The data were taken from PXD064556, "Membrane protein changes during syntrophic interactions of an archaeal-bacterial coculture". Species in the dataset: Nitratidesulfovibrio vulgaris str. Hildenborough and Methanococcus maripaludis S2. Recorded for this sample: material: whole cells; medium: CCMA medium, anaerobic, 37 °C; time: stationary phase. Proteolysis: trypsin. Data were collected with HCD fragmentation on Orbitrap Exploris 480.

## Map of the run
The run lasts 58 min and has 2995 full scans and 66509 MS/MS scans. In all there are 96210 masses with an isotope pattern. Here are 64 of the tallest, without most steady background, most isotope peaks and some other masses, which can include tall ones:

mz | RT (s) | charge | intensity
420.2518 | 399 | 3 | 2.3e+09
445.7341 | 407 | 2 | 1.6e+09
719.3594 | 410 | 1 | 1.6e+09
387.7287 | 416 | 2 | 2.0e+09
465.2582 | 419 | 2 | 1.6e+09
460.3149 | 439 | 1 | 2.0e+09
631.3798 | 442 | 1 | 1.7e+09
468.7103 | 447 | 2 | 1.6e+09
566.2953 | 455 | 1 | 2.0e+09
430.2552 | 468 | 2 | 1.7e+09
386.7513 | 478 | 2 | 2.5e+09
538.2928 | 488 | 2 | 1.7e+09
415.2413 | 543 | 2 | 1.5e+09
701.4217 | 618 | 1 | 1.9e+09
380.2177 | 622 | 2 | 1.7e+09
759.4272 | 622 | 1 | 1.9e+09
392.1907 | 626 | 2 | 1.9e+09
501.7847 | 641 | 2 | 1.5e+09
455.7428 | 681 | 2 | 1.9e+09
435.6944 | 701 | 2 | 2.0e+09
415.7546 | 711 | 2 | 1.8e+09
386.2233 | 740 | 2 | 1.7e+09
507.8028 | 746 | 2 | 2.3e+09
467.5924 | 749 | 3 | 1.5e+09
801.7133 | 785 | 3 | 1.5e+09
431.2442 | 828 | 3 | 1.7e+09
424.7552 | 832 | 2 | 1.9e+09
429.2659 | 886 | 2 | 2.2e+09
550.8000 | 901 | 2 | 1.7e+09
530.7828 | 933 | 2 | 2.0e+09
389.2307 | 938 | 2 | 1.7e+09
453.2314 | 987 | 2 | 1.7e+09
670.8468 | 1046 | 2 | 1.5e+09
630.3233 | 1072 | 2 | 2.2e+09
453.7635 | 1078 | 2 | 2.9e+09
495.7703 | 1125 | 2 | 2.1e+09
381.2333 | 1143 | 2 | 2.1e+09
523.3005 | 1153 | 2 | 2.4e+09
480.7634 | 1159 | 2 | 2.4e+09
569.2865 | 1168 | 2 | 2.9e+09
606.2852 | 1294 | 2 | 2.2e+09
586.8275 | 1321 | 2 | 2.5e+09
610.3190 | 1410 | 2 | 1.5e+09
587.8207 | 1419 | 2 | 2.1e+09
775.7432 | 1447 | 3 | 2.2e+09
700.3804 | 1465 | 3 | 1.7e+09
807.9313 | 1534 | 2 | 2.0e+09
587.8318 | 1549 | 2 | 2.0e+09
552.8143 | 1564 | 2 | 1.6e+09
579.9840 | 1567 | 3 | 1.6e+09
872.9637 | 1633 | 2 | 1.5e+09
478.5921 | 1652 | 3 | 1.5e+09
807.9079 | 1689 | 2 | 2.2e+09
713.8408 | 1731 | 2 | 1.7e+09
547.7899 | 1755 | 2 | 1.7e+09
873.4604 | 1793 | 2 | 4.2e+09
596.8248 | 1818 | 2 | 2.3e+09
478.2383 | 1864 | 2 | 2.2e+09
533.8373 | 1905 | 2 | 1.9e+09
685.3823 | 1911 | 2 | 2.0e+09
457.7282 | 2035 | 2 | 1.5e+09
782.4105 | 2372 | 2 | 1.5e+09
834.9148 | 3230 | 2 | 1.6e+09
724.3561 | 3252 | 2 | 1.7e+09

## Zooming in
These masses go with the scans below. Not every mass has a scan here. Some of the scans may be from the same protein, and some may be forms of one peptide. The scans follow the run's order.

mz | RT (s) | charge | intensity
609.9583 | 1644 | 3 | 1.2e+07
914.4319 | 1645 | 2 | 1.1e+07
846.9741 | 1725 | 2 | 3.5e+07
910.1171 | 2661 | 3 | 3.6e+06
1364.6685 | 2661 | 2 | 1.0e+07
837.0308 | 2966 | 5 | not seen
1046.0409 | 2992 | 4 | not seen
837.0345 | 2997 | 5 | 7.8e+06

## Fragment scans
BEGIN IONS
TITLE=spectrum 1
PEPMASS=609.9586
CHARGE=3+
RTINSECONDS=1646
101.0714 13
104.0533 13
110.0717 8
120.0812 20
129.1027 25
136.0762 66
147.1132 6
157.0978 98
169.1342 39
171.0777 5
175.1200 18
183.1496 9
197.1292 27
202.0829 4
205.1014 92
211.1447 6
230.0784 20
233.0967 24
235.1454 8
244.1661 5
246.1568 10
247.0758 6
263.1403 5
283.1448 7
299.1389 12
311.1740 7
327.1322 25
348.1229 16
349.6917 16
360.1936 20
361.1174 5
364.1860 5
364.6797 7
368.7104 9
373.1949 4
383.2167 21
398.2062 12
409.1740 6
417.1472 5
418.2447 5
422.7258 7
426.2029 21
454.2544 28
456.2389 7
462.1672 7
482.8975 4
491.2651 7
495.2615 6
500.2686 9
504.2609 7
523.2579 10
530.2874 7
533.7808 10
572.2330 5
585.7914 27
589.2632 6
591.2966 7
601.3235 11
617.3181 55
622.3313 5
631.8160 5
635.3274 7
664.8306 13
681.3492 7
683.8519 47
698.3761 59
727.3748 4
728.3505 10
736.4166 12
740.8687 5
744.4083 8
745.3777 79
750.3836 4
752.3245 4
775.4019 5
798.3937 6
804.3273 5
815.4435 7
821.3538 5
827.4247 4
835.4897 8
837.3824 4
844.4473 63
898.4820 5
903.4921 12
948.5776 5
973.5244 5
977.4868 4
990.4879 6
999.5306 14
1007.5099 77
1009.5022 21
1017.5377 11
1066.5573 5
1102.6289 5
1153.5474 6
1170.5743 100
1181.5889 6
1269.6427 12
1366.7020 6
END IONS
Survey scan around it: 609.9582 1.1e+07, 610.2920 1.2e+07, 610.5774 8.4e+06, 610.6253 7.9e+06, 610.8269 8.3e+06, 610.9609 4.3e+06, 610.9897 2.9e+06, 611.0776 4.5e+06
Assignment: TMDNPVYYVQYAHAR
Certainty: 0.99
Source protein: Arginine--tRNA ligase (argS, Q72CN5, Nitratidesulfovibrio vulgaris)
Fragment matches:
1170.5743 y9
205.1014 a2
745.3777 y6
1007.5099 y8
136.0762 Y immonium
844.4473 y7
617.3181 y5
683.8519 y11²⁺
169.1342 int PV-CO
454.2544 y4
197.1292 int PV
585.7914 y9²⁺
327.1322 int DNP
233.0967 b2
426.2029 int VYY
383.2167 y3
230.0784 int DN
360.1936 int PVY
175.1200 y1
348.1229 b3
101.0714 Q immonium
104.0533 M immonium
1269.6427 y10
523.2579 int PVYY
246.1568 y2
728.3505 y6-NH3
235.1454 int VY-CO
110.0717 H immonium
504.2609 y8²⁺
462.1672 b4
311.1740 int NPV
422.7258 y7²⁺
364.6797 y6-NH3²⁺
635.3274 y10²⁺
1153.5474 y9-NH3
798.3937 y13²⁺
247.0758 int MD
1366.7020 y11
990.4879 y8-NH3
804.3273 b7-NH3
263.1403 int VY
361.1174 int MDN
821.3538 b7
740.8687 y12²⁺
202.0829 int DN-CO
827.4247 y7-NH3
373.1949 y6²⁺
750.3836 int PVYYVQ

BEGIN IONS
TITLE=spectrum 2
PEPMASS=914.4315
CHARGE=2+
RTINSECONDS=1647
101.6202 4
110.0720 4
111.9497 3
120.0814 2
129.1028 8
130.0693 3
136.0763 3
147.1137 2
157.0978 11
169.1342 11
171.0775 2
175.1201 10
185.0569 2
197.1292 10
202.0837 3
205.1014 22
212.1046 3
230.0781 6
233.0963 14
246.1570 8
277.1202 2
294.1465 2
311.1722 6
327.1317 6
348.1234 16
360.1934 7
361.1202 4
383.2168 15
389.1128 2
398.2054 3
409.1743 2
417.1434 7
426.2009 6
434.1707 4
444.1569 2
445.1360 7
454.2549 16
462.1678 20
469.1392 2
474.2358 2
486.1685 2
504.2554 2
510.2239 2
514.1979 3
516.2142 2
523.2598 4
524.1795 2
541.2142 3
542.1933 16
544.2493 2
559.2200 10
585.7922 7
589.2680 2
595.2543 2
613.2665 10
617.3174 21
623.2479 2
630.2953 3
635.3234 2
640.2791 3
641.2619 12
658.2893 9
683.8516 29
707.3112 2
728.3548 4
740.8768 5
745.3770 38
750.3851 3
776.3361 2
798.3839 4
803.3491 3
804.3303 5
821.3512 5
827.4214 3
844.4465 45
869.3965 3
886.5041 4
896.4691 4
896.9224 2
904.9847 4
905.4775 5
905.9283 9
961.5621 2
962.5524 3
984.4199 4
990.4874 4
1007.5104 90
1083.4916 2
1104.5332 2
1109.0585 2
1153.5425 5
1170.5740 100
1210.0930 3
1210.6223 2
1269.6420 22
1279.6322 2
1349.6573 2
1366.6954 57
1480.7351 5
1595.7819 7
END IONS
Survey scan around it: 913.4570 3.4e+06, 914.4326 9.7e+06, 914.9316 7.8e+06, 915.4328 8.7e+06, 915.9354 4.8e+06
Same neutral mass as scan 1, in a different charge state and at about the same time. The peaks in common include scan 1's y9, y9²⁺, y10, y10²⁺, y11, y11²⁺, y12²⁺ and y13²⁺.
Assignment: TMDNPVYYVQYAHAR
Certainty: 0.99
Source protein: Arginine--tRNA ligase (argS, Q72CN5, Nitratidesulfovibrio vulgaris)
Fragment matches:
1170.5740 y9
1007.5104 y8
1366.6954 y11
844.4465 y7
745.3770 y6
683.8516 y11²⁺
205.1014 a2
1269.6420 y10
617.3174 y5
462.1678 b4
542.1933 b5-NH3
454.2549 y4
348.1234 b3
383.2168 y3
233.0963 b2
641.2619 b6-NH3
169.1342 int PV-CO
175.1201 y1
559.2200 b5
197.1292 int PV
658.2893 b6
246.1570 y2
360.1934 int PVY
445.1360 b4-NH3
585.7922 y9²⁺
327.1317 int DNP
426.2009 int VYY
230.0781 int DN
311.1722 int NPV
740.8768 y12²⁺
1480.7351 y12
804.3303 b7-NH3
821.3512 b7
1153.5425 y9-NH3
110.0720 H immonium
798.3839 y13²⁺
728.3548 y6-NH3
990.4874 y8-NH3
984.4199 b8
361.1202 int MDN
523.2598 int PVYY
434.1707 a4
630.2953 a6
202.0837 int DN-CO
212.1046 int NP
803.3491 b7-H2O
640.2791 b6-H2O
136.0763 Y immonium
541.2142 b5-H2O
750.3851 int PVYYVQ
827.4214 y7-NH3
474.2358 int NPVY
1349.6573 y11-NH3
1083.4916 b9
444.1569 b4-H2O
504.2554 y8²⁺
635.3234 y10²⁺

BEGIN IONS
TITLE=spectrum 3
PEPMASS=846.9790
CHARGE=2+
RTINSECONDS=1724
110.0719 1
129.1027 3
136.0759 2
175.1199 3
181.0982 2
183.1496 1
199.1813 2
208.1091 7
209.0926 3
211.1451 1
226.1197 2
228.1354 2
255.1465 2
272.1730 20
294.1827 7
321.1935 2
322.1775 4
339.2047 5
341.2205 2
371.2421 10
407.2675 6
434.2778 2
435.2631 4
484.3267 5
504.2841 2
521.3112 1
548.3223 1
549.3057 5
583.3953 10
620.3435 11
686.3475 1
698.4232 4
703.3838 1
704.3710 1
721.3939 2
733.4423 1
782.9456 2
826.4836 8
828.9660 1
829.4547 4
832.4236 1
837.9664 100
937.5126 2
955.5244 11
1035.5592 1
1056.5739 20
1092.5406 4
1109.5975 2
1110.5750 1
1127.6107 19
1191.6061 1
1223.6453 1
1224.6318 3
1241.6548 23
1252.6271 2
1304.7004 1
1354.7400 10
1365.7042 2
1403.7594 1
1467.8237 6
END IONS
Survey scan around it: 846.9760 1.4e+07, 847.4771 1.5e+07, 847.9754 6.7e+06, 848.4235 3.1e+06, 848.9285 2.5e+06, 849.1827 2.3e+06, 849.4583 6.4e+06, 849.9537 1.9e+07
Assignment: QPILNATEQDVIVPR
Certainty: 0.90
Source protein: Arginine--tRNA ligase (argS, Q72CN5, Nitratidesulfovibrio vulgaris)
Fragment matches:
837.9664 prec-H2O²⁺
1241.6548 y11
272.1730 y2
1056.5739 y9
1127.6107 y10
620.3435 b6-NH3
955.5244 y8
583.3953 y5
1354.7400 y12
371.2421 y3
826.4836 y7
208.1091 b2-H2O
1467.8237 y13
549.3057 b5-NH3
339.2047 b3
484.3267 y4
322.1775 b3-NH3
698.4232 y6
1092.5406 b10-H2O
435.2631 b4-NH3
1224.6318 y11-NH3
175.1199 y1
209.0926 b2-NH3
434.2778 b4-H2O
228.1354 int LN
321.1935 b3-H2O
341.2205 int ILN
721.3939 b7-NH3
255.1465 y2-NH3
226.1197 b2
1109.5975 y10-H2O
782.9456 y14²⁺
937.5126 y8-H2O
1403.7594 b13-H2O
183.1496 int PI-CO
211.1451 int PI
548.3223 b5-H2O
1110.5750 y10-NH3
1304.7004 b12-H2O
1191.6061 b11-H2O
1223.6453 y11-H2O

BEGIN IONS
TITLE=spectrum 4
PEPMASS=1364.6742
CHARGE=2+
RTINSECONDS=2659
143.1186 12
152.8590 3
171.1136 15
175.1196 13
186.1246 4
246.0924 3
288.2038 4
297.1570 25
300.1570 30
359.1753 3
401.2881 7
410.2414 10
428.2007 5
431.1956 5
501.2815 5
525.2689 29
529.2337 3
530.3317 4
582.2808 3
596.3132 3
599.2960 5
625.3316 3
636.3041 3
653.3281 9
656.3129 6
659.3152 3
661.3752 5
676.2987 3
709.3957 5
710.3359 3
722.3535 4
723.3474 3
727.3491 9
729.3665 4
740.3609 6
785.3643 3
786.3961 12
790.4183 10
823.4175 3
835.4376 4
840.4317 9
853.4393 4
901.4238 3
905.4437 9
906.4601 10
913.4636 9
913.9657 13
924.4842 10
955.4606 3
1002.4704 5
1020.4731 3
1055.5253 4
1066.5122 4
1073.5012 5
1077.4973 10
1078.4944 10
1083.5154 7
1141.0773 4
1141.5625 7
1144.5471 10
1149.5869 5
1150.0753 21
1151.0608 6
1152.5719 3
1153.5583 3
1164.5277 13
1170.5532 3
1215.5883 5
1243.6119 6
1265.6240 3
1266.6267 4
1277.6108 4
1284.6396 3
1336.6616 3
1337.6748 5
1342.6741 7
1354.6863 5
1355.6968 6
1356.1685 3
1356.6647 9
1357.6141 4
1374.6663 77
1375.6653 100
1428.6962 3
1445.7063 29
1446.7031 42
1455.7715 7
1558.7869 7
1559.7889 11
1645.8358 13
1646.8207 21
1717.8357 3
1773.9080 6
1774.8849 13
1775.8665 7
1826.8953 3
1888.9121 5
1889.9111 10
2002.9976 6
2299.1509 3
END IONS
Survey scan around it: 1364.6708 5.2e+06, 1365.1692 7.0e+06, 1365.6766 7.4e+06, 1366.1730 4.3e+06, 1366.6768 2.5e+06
Assignment: GIEMPAQLDGASLAPLSGDDEMELLR
Certainty: 0.99
Source protein: Arginine--tRNA ligase (argS, Q72CN5, Nitratidesulfovibrio vulgaris)
Fragment matches:
1375.6653 y12 13C
1374.6663 y12
1446.7031 y13 13C
300.1570 b3
525.2689 int PAQLD
1445.7063 y13
297.1570 int PAQ
171.1136 b2
1164.5277 y10
1645.8358 y15
175.1196 y1
143.1186 a2
1559.7889 y14 13C
790.4183 y6
410.2414 int PAQL
1078.4944 y9 13C
1077.4973 y9
1889.9111 y18 13C
840.4317 b8
905.4437 y7
1356.6647 y12-H2O
727.3491 b7
1083.5154 b11
1558.7869 y14
401.2881 y3
1355.6968 b14 13C
428.2007 int MPAQ
431.1956 b4
1888.9121 y18
599.2960 b6
1149.5869 y22²⁺
1337.6748 b14-H2O 13C
1354.6863 b14
1002.4704 y8-H2O
661.3752 y5
288.2038 y2
1141.0773 y22-NH3²⁺
530.3317 y4
1266.6267 b13-NH3
1277.6108 y11
1055.5253 a11
955.4606 b9
823.4175 y15²⁺
1336.6616 b14-H2O
1428.6962 y13-NH3
1265.6240 b13-H2O
723.3474 y13²⁺
1170.5532 b12
1020.4731 y8
1356.1685 prec-NH3²⁺

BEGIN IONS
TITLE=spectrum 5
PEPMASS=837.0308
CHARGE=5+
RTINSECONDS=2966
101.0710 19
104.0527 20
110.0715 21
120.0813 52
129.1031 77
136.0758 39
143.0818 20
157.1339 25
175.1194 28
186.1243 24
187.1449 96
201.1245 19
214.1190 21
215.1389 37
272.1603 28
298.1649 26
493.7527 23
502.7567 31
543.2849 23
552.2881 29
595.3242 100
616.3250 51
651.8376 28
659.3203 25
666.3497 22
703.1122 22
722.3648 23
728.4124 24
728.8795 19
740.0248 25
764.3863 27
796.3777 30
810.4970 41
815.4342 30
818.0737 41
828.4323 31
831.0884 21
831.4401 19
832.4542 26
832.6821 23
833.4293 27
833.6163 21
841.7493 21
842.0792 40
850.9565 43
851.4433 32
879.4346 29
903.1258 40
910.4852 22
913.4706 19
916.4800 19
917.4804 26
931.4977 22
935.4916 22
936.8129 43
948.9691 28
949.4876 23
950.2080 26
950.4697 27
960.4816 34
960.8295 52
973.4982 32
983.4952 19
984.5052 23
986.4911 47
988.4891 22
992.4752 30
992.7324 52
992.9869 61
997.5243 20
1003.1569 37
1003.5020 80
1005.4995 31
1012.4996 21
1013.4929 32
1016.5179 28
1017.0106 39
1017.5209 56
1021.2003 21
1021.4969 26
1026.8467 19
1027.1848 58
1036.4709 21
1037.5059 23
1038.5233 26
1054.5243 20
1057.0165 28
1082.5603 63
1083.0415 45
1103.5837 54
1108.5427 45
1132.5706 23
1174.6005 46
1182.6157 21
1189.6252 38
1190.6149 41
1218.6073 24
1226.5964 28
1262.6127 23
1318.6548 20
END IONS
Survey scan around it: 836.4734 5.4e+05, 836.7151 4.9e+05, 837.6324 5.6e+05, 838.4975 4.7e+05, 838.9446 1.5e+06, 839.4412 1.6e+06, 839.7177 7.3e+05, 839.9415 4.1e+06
Assignment: LLDRFEETVAGAATALAPHHISHYLMEVAGALHSYYAR
Certainty: 0.90
Source protein: Arginine--tRNA ligase (argS, Q72CN5, Nitratidesulfovibrio vulgaris)
Fragment matches:
1027.1848 y29³⁺ 13C
1103.5837 b9
120.0813 F immonium
616.3250 b11²⁺
986.4911 b8-H2O
1174.6005 b10
1108.5427 y10
936.8129 y25³⁺
1190.6149 y11-NH3
818.0737 y21³⁺
903.1258 y24³⁺
842.0792 y22³⁺ 13C
136.0758 Y immonium
1189.6252 y11-H2O
1003.1569 y28³⁺
960.4816 y26³⁺
973.4982 b19-H2O²⁺
502.7567 b8²⁺
796.3777 y6
552.2881 b9²⁺
879.4346 y23³⁺
272.1603 int TVA
175.1194 y1
1226.5964 y21²⁺
651.8376 b12²⁺
833.4293 prec-H2O⁵⁺
764.3863 b15-H2O²⁺
659.3203 y5
740.0248 y19³⁺
1037.5059 y9
543.2849 b9-H2O²⁺
493.7527 b8-H2O²⁺
841.7493 y22³⁺
110.0715 H immonium
833.6163 prec-NH3⁵⁺
1318.6548 y23²⁺
104.0527 M immonium
728.8795 b14-H2O²⁺
1026.8467 y29³⁺

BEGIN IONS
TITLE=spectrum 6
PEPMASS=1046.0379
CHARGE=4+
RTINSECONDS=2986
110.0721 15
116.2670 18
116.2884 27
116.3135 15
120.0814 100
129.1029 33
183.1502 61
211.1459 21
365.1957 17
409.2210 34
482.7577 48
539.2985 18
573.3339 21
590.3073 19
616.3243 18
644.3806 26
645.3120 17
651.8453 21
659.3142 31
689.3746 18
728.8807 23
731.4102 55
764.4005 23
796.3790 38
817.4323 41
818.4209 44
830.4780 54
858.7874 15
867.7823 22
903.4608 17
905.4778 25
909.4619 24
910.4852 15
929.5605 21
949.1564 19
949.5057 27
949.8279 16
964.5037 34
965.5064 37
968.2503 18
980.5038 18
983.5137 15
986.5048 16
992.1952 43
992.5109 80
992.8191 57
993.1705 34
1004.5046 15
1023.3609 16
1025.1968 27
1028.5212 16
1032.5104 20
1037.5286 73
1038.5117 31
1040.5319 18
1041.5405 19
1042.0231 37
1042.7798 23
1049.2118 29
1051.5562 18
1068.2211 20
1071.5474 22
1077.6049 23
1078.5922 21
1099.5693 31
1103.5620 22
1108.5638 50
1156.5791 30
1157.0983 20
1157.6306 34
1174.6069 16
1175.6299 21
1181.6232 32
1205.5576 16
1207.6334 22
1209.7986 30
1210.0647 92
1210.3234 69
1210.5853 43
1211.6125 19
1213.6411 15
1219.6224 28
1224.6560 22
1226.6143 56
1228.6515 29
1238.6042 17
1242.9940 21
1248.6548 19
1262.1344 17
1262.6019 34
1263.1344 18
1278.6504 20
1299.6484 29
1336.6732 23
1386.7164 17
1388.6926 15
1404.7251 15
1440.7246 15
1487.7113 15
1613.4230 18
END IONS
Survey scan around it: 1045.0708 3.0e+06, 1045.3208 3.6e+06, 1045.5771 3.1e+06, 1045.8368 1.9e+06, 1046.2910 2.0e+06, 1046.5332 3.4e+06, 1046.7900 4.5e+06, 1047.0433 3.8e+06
The same neutral mass as scan 5, at another charge and at about the same time. Shared peaks include scan 5's b10, b11²⁺, b12²⁺, y5, y6, y9, y10 and y21²⁺.
Assignment: LLDRFEETVAGAATALAPHHISHYLMEVAGALHSYYAR
Certainty: 0.99
Source protein: Arginine--tRNA ligase (argS, Q72CN5, Nitratidesulfovibrio vulgaris)
Fragment matches:
120.0814 F immonium
1037.5286 y9
1226.6143 y21²⁺
1108.5638 y10
796.3790 y6
409.2210 y3
659.3142 y5
1219.6224 b23²⁺
1025.1968 b28³⁺
905.4778 b25³⁺
909.4619 y7
728.8807 b14-H2O²⁺
764.4005 b15-H2O²⁺
1336.6732 y12
867.7823 b24³⁺
1103.5620 b9
1207.6334 y11
651.8453 b12²⁺
1032.5104 y18-NH3²⁺
949.1564 b26³⁺
1041.5405 prec-H2O⁴⁺
616.3243 b11²⁺
980.5038 y8
1262.1344 y22²⁺
903.4608 b7
1174.6069 b10
986.5048 b8-H2O
1213.6411 b11-H2O
1004.5046 b8
110.0721 H immonium
1404.7251 y25²⁺

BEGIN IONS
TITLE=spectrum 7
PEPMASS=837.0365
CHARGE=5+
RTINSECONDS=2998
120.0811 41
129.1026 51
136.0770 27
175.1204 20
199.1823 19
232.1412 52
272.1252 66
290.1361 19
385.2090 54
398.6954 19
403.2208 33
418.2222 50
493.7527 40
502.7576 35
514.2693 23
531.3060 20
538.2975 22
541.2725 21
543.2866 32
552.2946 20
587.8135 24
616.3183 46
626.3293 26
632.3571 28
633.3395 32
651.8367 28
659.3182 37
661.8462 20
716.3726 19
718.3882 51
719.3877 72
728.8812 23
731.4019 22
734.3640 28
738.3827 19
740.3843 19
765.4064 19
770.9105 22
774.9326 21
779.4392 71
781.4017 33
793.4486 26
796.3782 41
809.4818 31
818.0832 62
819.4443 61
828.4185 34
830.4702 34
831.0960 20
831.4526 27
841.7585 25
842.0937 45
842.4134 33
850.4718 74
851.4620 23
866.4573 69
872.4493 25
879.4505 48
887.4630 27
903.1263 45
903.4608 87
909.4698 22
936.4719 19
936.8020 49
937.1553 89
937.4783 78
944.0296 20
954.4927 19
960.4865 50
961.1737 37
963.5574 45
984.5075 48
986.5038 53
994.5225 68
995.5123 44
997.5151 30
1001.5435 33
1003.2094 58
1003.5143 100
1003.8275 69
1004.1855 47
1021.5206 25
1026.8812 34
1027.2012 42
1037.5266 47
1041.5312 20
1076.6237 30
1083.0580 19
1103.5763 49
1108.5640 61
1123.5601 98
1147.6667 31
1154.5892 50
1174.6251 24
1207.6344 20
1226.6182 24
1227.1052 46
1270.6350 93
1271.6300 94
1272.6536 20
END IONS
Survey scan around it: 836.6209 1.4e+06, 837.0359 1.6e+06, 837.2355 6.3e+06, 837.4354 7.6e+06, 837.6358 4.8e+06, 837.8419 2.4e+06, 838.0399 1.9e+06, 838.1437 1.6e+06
Same neutral mass as scan 6, in a different charge state and at about the same time. Shared peaks include that scan's b12²⁺, y5, y6, y7, y9, y10, y11 and y21²⁺.
Assignment: LLDRFEETVAGAATALAPHHISHYLMEVAGALHSYYAR
Certainty: 0.99
Source protein: Arginine--tRNA ligase (argS, Q72CN5, Nitratidesulfovibrio vulgaris)
Fragment matches:
903.4608 b7
818.0832 y21³⁺
1108.5640 y10
986.5038 b8-H2O
960.4865 y26³⁺
936.8020 y25³⁺
1103.5763 b9
879.4505 y23³⁺
1037.5266 y9
616.3183 b11²⁺
842.0937 y22³⁺ 13C
903.1263 y24³⁺
120.0811 F immonium
796.3782 y6
493.7527 b8-H2O²⁺
659.3182 y5
502.7576 b8²⁺
403.2208 y11³⁺
543.2866 b9-H2O²⁺
651.8367 b12²⁺
734.3640 y13²⁺
136.0770 Y immonium
841.7585 y22³⁺
872.4493 y15²⁺
1226.6182 y21²⁺
1174.6251 b10
587.8135 b10²⁺
728.8812 b14-H2O²⁺
909.4698 y7
552.2946 b9²⁺
1207.6344 y11
175.1204 y1
199.1823 a2
398.6954 y6²⁺
Further peaks fit a co-eluting peptide: STTLFEQFSTLWGR, 2+, precursor 836.93. Ions: y2 232.1412, b3 290.1361, y3 418.2222, y4 531.3060, y5 632.3571, y6 719.3877, y7 866.4573, y8 994.5225, y9 1123.5601, y10 1270.6350

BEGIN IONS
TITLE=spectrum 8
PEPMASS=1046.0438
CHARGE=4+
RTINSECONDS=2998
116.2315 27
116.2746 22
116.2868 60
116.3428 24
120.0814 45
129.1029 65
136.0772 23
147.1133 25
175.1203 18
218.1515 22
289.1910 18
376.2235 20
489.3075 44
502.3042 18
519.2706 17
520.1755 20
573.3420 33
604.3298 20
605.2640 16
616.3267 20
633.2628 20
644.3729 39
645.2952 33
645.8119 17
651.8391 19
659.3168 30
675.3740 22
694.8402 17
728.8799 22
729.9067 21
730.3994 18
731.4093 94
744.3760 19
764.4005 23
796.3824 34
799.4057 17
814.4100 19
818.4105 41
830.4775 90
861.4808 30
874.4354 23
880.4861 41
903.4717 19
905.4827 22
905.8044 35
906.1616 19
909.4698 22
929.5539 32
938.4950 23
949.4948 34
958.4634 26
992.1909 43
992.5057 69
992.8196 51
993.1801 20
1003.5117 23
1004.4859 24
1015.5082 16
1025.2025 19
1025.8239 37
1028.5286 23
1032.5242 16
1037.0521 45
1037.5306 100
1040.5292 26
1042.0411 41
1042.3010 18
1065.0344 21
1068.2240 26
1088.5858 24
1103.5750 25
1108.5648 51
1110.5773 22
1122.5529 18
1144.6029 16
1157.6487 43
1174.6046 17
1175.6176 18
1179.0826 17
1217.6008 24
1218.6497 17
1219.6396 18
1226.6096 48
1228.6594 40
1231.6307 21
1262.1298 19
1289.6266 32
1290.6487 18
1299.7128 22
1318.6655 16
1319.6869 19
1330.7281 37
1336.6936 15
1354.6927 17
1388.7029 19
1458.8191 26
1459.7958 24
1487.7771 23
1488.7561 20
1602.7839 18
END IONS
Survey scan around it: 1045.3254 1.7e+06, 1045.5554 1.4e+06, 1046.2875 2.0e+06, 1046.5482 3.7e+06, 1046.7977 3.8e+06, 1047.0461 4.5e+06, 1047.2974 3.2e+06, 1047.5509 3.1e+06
The same neutral mass as scan 7, at another charge and at about the same time. Shared peaks include that scan's b12²⁺, y1, y5, y6, y7, y9, y10 and y21²⁺.
Assignment: LLDRFEETVAGAATALAPHHISHYLMEVAGALHSYYAR
Certainty: 0.90
Source protein: Arginine--tRNA ligase (argS, Q72CN5, Nitratidesulfovibrio vulgaris)
Fragment matches:
1037.5306 y9
1108.5648 y10
1226.6096 y21²⁺
120.0814 F immonium
992.1909 b27³⁺
1042.0411 b20-H2O²⁺
796.3824 y6
659.3168 y5
1103.5750 b9
1217.6008 y21-H2O²⁺
1004.4859 b8
764.4005 b15-H2O²⁺
1487.7771 b27²⁺
136.0772 Y immonium
905.4827 b25³⁺
909.4698 y7
728.8799 b14-H2O²⁺
1231.6307 b11
616.3267 b11²⁺
604.3298 y11²⁺
903.4717 b7
1025.2025 b28³⁺
1262.1298 y22²⁺
651.8391 b12²⁺
1219.6396 b23²⁺
175.1203 y1
1175.6176 b10 13C
1174.6046 b10
519.2706 y9²⁺
1032.5242 y18-NH3²⁺
1318.6655 y23²⁺
1336.6936 y12

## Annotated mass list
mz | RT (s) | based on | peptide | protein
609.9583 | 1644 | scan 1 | TMDNPVYYVQYAHAR | argS
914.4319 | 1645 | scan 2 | TMDNPVYYVQYAHAR | argS
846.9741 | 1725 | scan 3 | QPILNATEQDVIVPR | argS
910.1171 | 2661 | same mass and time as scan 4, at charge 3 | GIEMPAQLDGASLAPLSGDDEMELLR | argS
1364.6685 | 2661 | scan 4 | GIEMPAQLDGASLAPLSGDDEMELLR | argS
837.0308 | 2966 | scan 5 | LLDRFEETVAGAATALAPHHISHYLMEVAGALHSYYAR | argS
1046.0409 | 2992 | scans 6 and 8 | LLDRFEETVAGAATALAPHHISHYLMEVAGALHSYYAR | argS
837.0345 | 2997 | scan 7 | LLDRFEETVAGAATALAPHHISHYLMEVAGALHSYYAR | argS

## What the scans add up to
- Scans 1, 2, 3, 4, 5, 6, 7 and 8: 4 peptides of Arginine--tRNA ligase (argS, Q72CN5, Nitratidesulfovibrio vulgaris). These scans cover residues 421-435 and 447-525 of its 551 residues.